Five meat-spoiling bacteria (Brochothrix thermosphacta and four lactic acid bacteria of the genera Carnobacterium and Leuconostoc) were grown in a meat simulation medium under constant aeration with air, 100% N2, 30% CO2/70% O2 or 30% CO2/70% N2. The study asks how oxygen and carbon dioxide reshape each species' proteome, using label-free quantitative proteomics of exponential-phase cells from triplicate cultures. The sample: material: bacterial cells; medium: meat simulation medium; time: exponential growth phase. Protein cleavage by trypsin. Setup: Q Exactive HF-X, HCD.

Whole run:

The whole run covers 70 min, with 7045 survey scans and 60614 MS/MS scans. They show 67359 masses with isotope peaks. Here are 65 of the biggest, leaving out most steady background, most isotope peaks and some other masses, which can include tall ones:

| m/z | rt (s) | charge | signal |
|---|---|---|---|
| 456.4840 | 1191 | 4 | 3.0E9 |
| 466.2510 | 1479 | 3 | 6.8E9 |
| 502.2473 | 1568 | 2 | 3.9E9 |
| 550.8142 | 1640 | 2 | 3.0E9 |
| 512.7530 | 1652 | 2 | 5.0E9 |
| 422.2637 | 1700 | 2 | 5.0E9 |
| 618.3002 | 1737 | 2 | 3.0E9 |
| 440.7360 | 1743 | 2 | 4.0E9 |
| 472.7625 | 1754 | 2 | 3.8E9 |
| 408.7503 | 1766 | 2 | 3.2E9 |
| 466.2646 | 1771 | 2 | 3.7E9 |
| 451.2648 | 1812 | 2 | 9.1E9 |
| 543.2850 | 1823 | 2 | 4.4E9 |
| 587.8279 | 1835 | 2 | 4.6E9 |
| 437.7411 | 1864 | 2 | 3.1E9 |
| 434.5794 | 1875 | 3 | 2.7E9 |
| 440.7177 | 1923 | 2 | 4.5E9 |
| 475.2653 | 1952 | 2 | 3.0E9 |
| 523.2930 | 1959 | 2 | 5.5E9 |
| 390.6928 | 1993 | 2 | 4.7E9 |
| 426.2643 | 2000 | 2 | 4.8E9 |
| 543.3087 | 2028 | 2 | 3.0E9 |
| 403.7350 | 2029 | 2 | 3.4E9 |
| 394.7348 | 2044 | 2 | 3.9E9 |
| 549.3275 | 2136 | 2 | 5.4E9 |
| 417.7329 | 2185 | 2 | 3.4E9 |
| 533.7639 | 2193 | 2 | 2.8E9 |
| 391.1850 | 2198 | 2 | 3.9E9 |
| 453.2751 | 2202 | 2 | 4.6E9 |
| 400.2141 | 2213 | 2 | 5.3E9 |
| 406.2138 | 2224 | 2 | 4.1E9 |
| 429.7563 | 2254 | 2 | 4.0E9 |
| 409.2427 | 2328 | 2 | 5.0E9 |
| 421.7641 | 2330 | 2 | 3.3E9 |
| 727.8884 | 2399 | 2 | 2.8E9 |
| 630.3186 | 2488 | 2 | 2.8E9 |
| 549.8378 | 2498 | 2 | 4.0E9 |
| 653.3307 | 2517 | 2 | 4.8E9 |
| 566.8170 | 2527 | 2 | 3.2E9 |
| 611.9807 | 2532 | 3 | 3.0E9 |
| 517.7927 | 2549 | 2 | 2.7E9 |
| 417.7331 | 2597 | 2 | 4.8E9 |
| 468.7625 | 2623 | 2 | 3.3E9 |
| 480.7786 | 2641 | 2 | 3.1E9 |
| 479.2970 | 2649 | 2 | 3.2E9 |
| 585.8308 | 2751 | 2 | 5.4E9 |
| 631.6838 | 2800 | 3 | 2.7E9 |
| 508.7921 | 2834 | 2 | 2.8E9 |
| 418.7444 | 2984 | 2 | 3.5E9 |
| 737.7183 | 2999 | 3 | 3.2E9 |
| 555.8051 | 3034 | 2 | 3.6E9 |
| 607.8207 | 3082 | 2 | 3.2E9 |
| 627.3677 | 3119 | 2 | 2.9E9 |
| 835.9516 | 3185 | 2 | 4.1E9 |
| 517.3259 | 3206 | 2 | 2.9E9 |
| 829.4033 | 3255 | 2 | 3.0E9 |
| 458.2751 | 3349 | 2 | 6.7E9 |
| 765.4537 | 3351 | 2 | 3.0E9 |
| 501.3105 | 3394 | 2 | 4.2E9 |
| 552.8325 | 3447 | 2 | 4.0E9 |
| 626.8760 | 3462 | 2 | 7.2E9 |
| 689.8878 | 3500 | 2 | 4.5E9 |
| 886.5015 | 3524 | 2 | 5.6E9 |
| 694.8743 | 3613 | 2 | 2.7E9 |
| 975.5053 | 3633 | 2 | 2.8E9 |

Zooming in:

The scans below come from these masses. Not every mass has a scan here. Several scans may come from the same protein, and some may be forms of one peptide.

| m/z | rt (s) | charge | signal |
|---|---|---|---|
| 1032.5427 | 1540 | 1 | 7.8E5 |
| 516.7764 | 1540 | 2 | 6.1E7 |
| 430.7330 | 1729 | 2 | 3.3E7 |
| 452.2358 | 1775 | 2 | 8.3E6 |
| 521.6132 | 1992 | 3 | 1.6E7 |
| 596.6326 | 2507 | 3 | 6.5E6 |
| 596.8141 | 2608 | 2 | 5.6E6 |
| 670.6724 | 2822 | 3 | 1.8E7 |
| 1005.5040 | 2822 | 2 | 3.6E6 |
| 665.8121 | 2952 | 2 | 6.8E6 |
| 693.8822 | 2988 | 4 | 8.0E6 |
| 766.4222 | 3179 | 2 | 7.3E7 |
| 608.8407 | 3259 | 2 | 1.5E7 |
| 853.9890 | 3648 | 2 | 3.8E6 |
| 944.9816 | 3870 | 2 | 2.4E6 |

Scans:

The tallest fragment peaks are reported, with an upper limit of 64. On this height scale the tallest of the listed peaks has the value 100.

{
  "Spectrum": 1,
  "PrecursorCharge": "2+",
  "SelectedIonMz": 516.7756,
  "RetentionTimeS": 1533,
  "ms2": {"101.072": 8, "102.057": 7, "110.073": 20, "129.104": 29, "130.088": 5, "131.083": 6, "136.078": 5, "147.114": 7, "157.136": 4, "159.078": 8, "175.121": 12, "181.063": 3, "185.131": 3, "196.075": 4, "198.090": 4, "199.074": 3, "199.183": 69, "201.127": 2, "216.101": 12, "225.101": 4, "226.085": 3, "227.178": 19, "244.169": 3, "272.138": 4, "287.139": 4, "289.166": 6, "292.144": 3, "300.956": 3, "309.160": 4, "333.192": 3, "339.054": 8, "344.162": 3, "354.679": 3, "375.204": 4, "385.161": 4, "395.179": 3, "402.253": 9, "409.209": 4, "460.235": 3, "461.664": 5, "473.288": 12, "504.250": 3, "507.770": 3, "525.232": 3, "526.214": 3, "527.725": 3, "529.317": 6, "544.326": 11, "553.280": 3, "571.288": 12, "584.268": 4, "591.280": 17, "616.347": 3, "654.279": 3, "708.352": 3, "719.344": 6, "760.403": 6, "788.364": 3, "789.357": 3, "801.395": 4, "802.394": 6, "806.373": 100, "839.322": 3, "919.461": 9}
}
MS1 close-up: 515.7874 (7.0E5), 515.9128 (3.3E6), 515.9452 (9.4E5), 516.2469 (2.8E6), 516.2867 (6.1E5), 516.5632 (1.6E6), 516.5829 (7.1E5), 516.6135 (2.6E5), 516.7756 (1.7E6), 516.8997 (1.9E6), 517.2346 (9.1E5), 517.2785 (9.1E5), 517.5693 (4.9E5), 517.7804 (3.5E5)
Peak labels:
y1 +R	175.121
y3 +AE	375.204
y4 +E	504.250
y5 +S	591.280
y6 +Q	719.344
y7 +S	806.373
y8 +I	919.461
y8²⁺	460.235
b2 +II	227.178
y2-NH3	287.139
y7-H2O	788.364
y7-NH3	789.357
y7-NH3²⁺	395.179
a2	199.183
parent-H2O²⁺	507.770
SQ-H2O internal	198.090
IS internal	201.127
SQ internal	216.101
Q immonium	101.072
E immonium	102.057
Top candidate: IISQSEAER (confidence 0.99)

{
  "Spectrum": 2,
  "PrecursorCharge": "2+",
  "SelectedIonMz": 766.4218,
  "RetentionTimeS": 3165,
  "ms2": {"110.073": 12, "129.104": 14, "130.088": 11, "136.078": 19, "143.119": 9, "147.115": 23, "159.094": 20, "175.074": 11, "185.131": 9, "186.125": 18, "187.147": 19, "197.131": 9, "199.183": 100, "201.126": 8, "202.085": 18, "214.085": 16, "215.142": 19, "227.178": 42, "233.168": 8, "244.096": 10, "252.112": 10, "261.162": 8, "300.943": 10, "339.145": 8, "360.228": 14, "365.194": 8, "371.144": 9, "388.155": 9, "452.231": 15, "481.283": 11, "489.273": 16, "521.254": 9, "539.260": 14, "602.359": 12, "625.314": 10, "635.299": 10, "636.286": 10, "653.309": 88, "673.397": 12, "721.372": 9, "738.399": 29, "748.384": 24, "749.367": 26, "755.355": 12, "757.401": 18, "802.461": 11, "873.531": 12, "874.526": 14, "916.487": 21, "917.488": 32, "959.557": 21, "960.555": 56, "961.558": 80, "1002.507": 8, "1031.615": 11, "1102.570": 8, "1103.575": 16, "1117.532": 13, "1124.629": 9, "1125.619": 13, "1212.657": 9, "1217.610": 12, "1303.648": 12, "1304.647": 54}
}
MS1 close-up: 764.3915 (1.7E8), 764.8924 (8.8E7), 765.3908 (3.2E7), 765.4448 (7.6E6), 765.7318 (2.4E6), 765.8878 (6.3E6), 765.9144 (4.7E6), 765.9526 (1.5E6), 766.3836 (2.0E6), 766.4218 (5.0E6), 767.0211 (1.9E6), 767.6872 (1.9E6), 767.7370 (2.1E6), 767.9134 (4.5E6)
Peak labels:
y1 +K	147.115
y3 +NV	360.228
y4 +E	489.273
y5 +L	602.359
y6 +A	673.397
y8 +DQ	916.487
y9 +W	1102.570
y11 +SN	1303.648
b2 +II	227.178
y1-H2O	129.104
y1-NH3	130.088
a2	199.183
W immonium	159.094
y8 M+1	917.488
y9 M+1	1103.575
y11 M+1	1304.647
Top candidate: IISNWDQALENVK selected as M+2 (confidence 0.65); or IISN[Deamidated]WDQALENVK selected as M+1 (confidence 0.20)

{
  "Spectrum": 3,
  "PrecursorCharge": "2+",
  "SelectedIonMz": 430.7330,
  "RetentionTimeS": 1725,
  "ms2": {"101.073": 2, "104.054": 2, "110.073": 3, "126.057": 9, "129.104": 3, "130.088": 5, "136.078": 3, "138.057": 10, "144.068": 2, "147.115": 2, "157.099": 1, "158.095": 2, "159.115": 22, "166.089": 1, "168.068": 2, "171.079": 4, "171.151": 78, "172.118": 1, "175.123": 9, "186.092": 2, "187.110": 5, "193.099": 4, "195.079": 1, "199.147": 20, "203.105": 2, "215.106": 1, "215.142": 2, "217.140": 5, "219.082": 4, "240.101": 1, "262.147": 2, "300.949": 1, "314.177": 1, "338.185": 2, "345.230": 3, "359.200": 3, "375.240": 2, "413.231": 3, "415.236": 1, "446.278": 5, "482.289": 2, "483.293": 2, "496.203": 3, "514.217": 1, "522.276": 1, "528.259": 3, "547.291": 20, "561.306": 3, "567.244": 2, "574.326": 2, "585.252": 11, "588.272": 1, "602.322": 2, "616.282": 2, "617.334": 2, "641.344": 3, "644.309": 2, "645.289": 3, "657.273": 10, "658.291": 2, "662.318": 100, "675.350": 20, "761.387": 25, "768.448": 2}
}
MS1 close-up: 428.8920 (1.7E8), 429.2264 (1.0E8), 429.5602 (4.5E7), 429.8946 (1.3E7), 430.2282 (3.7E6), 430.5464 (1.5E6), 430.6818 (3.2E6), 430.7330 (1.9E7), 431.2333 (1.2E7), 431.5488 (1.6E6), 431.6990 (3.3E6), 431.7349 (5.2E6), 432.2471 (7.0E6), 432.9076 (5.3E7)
Peak labels:
y1 +R	175.123
y3 +GL	345.230
y5 +DS	547.291
y6 +D	662.318
y7 +V	761.387
b2 +VV	199.147
b3 +D	314.177
y1-NH3	158.095
y4-NH3	415.236
y6-H2O	644.309
y6-NH3	645.289
a2	171.151
VD internal	215.106
Top candidate: VVDDSGLR (confidence 0.95)
Another precursor seems to contribute: SVNDALSR [z=2] - b2 187.110, y3 375.240, y4 446.278, y5 561.306, y6 675.350

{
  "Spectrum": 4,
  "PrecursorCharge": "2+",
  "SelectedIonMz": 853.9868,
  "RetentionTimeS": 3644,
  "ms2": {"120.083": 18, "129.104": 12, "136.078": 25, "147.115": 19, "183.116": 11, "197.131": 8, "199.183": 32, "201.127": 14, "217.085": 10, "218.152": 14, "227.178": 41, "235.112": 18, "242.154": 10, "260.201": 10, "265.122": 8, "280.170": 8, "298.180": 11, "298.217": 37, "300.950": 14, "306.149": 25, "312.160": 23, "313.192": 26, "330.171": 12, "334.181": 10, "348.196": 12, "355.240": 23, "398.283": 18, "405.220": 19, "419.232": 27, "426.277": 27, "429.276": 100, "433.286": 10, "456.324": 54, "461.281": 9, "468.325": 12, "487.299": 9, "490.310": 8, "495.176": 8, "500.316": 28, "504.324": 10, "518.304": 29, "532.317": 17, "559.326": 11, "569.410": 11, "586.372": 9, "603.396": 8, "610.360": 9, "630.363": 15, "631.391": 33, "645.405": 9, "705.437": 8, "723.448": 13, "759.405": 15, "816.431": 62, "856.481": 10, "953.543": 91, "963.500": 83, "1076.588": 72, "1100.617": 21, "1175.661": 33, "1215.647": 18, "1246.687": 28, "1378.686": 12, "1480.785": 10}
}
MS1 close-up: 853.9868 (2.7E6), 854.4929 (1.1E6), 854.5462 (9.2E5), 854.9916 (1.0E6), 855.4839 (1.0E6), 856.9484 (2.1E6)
Peak labels:
y1 +K	147.115
y2 +A	218.152
y5 +NQV	559.326
y6 +A	630.363
y7 +E	759.405
y8 +G	816.431
y9 +F	963.500
y10 +I	1076.588
y11 +V	1175.661
y12 +A	1246.687
y14 +AY	1480.785
b2 +LL	227.178
b3 +A	298.217
b4 +Y	461.281
b5 +A	532.317
b6 +V	631.391
y1-H2O	129.104
y2-NH3	201.127
a2	199.183
a4	433.286
a5	504.324
a6	603.396
AY internal	235.112
AYA internal	306.149
YAV internal	334.181
LAY internal	348.196
AYAV internal	405.220
LAYA internal	419.232
F immonium	120.083
Y immonium	136.078
Top candidate: LLAYAVIFGEANQVAK (confidence 0.99)

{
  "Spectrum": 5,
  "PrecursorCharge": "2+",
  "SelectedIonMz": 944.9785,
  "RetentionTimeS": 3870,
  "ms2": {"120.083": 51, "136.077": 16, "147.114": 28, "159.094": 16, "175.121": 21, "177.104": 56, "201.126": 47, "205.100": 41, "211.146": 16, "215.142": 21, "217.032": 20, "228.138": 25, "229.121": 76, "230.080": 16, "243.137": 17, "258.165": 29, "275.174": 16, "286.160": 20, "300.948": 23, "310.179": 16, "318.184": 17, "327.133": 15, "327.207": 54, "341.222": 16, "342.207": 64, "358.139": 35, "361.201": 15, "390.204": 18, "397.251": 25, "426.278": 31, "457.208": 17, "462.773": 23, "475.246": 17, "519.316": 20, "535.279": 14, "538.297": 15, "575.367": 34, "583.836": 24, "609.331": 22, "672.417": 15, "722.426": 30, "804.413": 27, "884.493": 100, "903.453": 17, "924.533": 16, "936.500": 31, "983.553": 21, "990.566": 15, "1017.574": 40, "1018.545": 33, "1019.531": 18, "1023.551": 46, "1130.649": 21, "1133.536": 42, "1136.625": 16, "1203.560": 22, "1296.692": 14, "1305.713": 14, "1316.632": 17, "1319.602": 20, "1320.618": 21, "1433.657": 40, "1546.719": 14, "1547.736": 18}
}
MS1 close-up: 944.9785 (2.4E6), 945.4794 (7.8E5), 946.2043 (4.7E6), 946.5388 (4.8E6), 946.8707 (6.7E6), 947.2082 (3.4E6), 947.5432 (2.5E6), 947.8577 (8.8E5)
Peak labels:
y1 +R	175.121
y2 +W	361.201
y3 +N	475.246
y6 +SEL	804.413
y7 +V	903.453
y9 +DD	1133.536
y10 +W	1319.602
y11 +N	1433.657
y12 +I	1546.719
b2 +DL	229.121
b3 +I	342.207
a2	201.126
IIN internal	341.222
W immonium	159.094
Top candidate: DLIINWDDVSELNWR selected as M+1 (confidence 0.99)

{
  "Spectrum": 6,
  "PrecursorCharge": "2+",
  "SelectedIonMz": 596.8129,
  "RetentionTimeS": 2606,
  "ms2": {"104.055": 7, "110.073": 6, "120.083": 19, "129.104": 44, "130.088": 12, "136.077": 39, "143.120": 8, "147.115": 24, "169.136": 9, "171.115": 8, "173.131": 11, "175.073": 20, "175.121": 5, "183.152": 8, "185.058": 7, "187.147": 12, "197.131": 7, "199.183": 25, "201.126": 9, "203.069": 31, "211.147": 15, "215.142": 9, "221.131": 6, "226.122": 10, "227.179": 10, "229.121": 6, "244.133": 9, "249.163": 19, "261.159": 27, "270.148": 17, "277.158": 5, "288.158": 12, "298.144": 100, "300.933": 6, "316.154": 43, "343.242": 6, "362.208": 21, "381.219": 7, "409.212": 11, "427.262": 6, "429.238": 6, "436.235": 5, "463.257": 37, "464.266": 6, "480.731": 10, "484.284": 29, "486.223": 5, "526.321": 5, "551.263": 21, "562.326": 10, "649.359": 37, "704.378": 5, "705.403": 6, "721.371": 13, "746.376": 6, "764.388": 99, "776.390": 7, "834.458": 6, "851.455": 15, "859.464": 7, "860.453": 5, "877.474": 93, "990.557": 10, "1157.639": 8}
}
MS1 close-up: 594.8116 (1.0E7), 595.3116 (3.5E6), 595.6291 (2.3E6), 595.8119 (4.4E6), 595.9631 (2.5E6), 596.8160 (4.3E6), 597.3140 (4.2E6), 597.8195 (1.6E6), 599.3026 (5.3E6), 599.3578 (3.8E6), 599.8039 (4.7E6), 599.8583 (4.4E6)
Peak labels:
y1 +K	147.115
y2 +N	261.159
y3 +T	362.208
y4 +T	463.257
y5 +V	562.326
y6 +S	649.359
y7 +D	764.388
y8 +I	877.474
y9 +I	990.557
b2 +DS	203.069
b3 +I	316.154
b4 +I	429.238
y1-H2O	129.104
y1-NH3	130.088
y2-NH3	244.133
y7-H2O	746.376
y8-H2O	859.464
y8-NH3	860.453
b2-H2O	185.058
b3-H2O	298.144
a2	175.073
a3	288.158
SI-CO internal	173.131
II-CO internal	199.183
SI internal	201.126
II internal	227.179
ID internal	229.121
Top candidate: DSIIDSVTTNK (confidence 0.99)

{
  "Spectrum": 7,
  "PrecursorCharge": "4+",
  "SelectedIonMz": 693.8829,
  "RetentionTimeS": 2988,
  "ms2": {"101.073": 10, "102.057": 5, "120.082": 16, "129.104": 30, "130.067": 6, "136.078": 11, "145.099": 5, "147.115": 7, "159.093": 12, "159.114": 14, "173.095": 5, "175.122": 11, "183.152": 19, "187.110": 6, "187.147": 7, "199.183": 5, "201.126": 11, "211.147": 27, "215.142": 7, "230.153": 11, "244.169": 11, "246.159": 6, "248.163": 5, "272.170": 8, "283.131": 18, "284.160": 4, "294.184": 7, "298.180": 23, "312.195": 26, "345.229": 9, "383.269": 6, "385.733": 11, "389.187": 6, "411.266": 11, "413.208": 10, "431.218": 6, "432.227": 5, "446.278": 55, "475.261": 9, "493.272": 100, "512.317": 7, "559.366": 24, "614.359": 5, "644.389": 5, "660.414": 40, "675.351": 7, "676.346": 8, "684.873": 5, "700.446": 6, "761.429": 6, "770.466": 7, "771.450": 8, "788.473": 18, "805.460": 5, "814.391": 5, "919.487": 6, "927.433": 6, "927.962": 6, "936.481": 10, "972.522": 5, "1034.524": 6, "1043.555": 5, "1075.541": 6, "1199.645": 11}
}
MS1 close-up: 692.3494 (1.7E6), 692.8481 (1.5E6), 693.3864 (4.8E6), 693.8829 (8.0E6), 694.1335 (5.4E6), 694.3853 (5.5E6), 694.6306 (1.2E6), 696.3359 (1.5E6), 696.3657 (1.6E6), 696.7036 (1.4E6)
Peak labels:
y1 +R	175.122
y2 +A	246.159
y3 +V	345.229
y4 +T	446.278
y5 +I	559.366
y6 +T	660.414
y7 +Q	788.473
b4	431.218
b17²⁺	936.481
y7-H2O	770.466
y7-NH3	771.450
y7-H2O²⁺	385.733
b4-H2O	413.208
b17-NH3²⁺	927.962
a1	102.057
PYQ internal	389.187
Q immonium	101.073
Y immonium	136.078
W immonium	159.093
Top candidate: ESLTKPIDGNKPYQWGGLQTITVAR (confidence 0.90)

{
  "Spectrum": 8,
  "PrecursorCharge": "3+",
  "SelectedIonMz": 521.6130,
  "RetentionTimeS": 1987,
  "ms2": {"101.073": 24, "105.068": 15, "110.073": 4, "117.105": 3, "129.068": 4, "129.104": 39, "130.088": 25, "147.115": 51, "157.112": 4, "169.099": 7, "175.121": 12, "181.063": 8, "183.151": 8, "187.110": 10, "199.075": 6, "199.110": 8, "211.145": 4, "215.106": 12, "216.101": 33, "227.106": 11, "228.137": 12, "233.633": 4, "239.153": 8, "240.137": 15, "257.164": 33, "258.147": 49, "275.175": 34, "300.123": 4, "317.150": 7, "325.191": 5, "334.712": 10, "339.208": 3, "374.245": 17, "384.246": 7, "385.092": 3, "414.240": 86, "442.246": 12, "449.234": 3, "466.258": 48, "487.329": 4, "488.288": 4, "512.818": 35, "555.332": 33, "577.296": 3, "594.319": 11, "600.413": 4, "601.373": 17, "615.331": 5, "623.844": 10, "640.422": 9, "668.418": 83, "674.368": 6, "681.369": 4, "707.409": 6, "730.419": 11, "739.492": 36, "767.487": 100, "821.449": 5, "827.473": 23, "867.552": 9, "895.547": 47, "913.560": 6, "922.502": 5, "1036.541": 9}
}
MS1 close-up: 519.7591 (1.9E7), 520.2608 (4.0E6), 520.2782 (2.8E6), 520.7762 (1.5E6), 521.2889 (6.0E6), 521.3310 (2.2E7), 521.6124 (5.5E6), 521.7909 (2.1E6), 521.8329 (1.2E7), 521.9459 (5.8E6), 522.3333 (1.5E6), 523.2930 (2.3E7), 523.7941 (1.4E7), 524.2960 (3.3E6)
Peak labels:
y1 +R	175.121
y4 +PGH	466.258
y4²⁺	233.633
y5 +Q	594.319
y6 +I	707.409
y7 +N	821.449
y8 +T	922.502
y9 +N	1036.541
y11²⁺ +PL	623.844
y12²⁺ +T	674.368
b2 +SQ	216.101
b3 +T	317.150
y1-H2O	157.112
y4-NH3	449.234
y5-NH3	577.296
y11-NH3²⁺	615.331
b2-NH3	199.075
b3-NH3	300.123
Q immonium	101.073
H immonium	110.073
Top candidate: SQTPLNTNIQPGHR (confidence 0.99)
Another precursor seems to contribute: RVGEILVQK [z=2] - y1 147.115, y2 275.175, y3 374.245, b4 442.246, y4 487.329, b5 555.332, y5 600.413, b6 668.418, b7 767.487, b8 895.547

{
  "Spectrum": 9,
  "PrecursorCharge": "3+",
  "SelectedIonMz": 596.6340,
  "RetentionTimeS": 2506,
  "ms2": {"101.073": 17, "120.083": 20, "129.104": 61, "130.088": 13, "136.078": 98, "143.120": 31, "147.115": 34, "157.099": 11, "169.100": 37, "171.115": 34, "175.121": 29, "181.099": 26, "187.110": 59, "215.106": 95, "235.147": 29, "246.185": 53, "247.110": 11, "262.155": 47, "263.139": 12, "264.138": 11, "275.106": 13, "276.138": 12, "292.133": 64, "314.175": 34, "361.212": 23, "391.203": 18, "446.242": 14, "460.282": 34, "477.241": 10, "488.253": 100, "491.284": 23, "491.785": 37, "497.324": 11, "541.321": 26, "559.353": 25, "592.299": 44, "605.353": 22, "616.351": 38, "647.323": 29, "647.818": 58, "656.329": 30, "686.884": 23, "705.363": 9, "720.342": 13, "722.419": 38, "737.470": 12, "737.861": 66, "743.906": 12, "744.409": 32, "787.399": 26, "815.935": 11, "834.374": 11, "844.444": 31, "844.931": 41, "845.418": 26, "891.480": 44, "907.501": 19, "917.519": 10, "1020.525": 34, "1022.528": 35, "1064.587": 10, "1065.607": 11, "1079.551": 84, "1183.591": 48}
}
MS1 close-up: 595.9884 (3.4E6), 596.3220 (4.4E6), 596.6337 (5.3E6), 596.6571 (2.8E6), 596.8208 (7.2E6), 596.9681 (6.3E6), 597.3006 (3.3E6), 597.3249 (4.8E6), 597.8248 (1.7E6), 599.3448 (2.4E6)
Peak labels:
y1 +R	175.121
y2 +S	262.155
y3 +E	391.203
y4 +P	488.253
y5 +K	616.351
y6 +Q	744.409
y7 +F	891.480
y7²⁺	446.242
y8 +E	1020.525
y9 +Y	1183.591
y9²⁺	592.299
y10²⁺ +Q	656.329
y11²⁺ +Y	737.861
y12²⁺ +V	787.399
b2 +VD	215.106
b3 +V	314.175
b4 +Y	477.241
y10-H2O²⁺	647.323
y10-NH3²⁺	647.818
a2	187.110
YQ-CO internal	264.138
FQ internal	276.138
YQ internal	292.133
Q immonium	101.073
F immonium	120.083
Y immonium	136.078
Top candidate: VDVYQYEFQKPESR (confidence 0.99)

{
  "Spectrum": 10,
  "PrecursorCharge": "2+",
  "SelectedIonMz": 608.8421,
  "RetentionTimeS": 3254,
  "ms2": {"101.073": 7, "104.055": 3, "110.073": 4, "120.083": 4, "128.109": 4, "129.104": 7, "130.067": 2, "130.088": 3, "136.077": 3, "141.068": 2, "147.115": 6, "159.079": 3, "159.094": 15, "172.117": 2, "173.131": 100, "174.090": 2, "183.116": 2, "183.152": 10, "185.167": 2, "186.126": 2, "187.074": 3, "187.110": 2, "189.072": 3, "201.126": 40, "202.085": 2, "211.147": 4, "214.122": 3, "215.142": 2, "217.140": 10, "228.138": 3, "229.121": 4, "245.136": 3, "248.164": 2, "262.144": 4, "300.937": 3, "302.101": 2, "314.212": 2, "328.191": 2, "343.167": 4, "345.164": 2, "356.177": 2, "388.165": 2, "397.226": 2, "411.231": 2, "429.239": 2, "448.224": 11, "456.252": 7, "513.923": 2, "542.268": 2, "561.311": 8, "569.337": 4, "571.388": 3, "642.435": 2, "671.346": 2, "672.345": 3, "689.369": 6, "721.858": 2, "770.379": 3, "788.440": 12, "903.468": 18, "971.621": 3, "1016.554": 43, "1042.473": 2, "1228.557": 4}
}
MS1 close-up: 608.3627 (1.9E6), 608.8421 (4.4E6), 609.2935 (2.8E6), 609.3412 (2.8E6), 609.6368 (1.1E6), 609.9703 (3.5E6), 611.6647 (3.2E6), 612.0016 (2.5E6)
Peak labels:
y1 +K	147.115
y2 +D	262.144
y3 +W	448.224
y4 +L	561.311
y5 +Q	689.369
y6 +V	788.440
y7 +D	903.468
y8 +L	1016.554
b2 +TV	201.126
b3 +L	314.212
b4 +D	429.239
y1-H2O	129.104
y1-NH3	130.088
y5-NH3	672.345
b2-H2O	183.116
b4-H2O	411.231
a2	173.131
VQ internal	228.138
LD internal	229.121
VLD internal	328.191
DVQ internal	343.167
LDVQ internal	456.252
Q immonium	101.073
W immonium	159.094
Top candidate: TVLDVQLWDK (confidence 0.99)

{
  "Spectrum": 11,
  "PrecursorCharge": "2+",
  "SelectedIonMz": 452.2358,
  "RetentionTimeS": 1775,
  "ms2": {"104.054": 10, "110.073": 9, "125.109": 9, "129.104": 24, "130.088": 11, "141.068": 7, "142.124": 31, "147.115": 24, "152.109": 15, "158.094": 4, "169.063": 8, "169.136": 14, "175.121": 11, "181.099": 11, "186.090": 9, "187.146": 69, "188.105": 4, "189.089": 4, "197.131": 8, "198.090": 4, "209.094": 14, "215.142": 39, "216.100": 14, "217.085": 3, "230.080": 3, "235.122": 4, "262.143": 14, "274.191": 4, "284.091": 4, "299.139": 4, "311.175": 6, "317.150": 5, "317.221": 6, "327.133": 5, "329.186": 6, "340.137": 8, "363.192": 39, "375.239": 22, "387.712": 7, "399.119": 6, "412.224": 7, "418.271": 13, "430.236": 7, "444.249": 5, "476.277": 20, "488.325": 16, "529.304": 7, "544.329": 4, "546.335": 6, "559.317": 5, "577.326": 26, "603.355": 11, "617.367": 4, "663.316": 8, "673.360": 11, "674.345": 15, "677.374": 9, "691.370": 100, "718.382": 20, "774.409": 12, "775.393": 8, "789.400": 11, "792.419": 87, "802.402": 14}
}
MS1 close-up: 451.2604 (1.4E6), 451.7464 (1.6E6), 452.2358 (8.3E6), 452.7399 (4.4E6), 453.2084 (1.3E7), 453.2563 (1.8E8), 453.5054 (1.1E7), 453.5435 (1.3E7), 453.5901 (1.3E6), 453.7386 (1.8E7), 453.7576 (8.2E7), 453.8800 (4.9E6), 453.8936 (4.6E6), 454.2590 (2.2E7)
Peak labels:
y1 +R	175.121
y2 +V	274.191
y3 +T	375.239
y4 +I	488.325
y5 +D	603.355
y6 +D	718.382
b2 +AN	186.090
b2-NH3	169.063
b3-NH3	284.091
b4-NH3	399.119
a2	158.094
Top candidate: ANDDITVR (confidence 0.90)

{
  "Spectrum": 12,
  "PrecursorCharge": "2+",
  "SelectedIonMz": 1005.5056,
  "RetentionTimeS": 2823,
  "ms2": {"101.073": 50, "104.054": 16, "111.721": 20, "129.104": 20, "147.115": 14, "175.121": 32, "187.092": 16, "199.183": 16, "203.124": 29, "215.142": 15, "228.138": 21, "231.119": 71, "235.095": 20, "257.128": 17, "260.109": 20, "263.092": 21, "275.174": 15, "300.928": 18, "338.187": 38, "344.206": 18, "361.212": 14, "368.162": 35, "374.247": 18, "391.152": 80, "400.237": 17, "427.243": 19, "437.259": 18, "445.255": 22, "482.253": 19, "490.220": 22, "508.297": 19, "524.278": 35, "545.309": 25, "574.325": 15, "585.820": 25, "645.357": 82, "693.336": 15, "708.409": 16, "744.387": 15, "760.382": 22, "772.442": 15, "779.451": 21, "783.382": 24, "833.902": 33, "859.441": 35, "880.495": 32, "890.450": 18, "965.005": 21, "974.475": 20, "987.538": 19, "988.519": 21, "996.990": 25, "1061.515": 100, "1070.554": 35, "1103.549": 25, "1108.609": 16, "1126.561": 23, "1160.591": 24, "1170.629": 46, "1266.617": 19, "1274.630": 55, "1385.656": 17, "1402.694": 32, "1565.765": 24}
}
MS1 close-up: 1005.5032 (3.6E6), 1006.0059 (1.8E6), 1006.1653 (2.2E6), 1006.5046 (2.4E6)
Peak labels:
y1 +R	175.121
y2 +Y	338.187
y3 +V	437.259
y4 +A	508.297
y5 +H	645.357
y6 +D	760.382
y7 +V	859.441
y8 +D	974.475
y9 +S	1061.515
y10 +V	1160.591
y11 +N	1274.630
y12 +Q	1402.694
y13 +Y	1565.765
y13²⁺	783.382
y14²⁺ +T	833.902
y15²⁺ +I	890.450
b2 +VM	231.119
b3 +I	344.206
b4 +T	445.255
y12-NH3	1385.656
y12-NH3²⁺	693.336
b4-H2O	427.243
a2	203.124
parent-NH3²⁺	996.990
IT internal	215.142
Q immonium	101.073
M immonium	104.054
Top candidate: VMITYQNVSDVDHAVYR (confidence 0.99)

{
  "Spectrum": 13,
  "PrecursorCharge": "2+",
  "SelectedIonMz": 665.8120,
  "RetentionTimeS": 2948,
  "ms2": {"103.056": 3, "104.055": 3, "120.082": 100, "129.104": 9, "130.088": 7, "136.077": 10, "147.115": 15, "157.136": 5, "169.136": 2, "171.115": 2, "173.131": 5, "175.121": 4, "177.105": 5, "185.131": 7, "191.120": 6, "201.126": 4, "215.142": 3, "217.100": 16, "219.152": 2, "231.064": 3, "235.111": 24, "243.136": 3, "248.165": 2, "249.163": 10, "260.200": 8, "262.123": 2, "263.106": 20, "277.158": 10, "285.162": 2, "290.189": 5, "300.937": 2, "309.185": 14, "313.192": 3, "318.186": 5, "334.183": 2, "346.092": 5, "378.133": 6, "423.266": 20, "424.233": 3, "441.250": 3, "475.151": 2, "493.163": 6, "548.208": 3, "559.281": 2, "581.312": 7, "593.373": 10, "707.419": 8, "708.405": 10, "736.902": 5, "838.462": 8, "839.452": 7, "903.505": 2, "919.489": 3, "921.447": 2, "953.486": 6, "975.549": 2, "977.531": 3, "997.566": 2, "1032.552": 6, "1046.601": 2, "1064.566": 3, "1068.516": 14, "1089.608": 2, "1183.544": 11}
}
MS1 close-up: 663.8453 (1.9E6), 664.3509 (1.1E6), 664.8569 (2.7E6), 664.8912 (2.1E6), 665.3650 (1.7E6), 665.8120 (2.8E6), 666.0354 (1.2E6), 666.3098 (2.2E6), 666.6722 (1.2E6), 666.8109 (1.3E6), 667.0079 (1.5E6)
Peak labels:
y1 +K	147.115
y2 +L	260.200
y3 +Y	423.266
y5 +GI	593.373
y6 +N	707.419
y7 +M	838.462
y8 +D	953.486
y9 +D	1068.516
y10 +D	1183.544
b2 +FD	263.106
b3 +D	378.133
b4 +D	493.163
y1-H2O	129.104
y1-NH3	130.088
b4-H2O	475.151
a2	235.111
GI internal	171.115
DD internal	231.064
IY-CO internal	249.163
IY internal	277.158
NGI internal	285.162
DDD internal	346.092
M immonium	104.055
F immonium	120.082
Y immonium	136.077
Top candidate: FDDDMNGIYLK (confidence 0.99)

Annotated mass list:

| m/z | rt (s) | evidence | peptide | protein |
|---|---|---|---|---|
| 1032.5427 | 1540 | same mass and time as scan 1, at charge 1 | IISQSEAER | DUF2207 domain-containing protein (A0ABP2B750) |
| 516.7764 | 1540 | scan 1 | IISQSEAER | DUF2207 domain-containing protein (A0ABP2B750) |
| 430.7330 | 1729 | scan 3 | VVDDSGLR | DUF2207 domain-containing protein (A0ABP2B750) |
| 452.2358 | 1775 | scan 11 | ANDDITVR | DUF2207 domain-containing protein (A0ABP2B750) |
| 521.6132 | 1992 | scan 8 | SQTPLNTNIQPGHR | DUF2207 domain-containing protein (A0ABP2B750) |
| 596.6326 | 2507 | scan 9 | VDVYQYEFQKPESR | DUF2207 domain-containing protein (A0ABP2B750) |
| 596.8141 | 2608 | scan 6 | DSIIDSVTTNK | DUF2207 domain-containing protein (A0ABP2B750) |
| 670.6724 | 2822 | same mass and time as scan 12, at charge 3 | VMITYQNVSDVDHAVYR | DUF2207 domain-containing protein (A0ABP2B750) |
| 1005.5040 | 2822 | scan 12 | VMITYQNVSDVDHAVYR | DUF2207 domain-containing protein (A0ABP2B750) |
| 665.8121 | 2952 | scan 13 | FDDDMNGIYLK | DUF2207 domain-containing protein (A0ABP2B750) |
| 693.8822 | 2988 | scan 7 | ESLTKPIDGNKPYQWGGLQTITVAR | DUF2207 domain-containing protein (A0ABP2B750) |
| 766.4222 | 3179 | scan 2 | IISNWDQALENVK selected as M+2 (uncertain) | DUF2207 domain-containing protein (A0ABP2B750) |
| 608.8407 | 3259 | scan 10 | TVLDVQLWDK | DUF2207 domain-containing protein (A0ABP2B750) |
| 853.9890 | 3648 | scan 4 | LLAYAVIFGEANQVAK | DUF2207 domain-containing protein (A0ABP2B750) |
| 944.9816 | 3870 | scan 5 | DLIINWDDVSELNWR selected as M+1 | DUF2207 domain-containing protein (A0ABP2B750) |

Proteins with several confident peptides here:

- Scans 1, 2, 3, 4, 5, 6, 7, 8, 9, 10, 11, 12 and 13: 13 peptides of DUF2207 domain-containing protein (C122C_1398, A0ABP2B750). These scans cover residues 53-88, 126-133, 140-167, 223-236, 239-247, 343-367, 383-396, 419-429 and 519-544 of its 614 residues.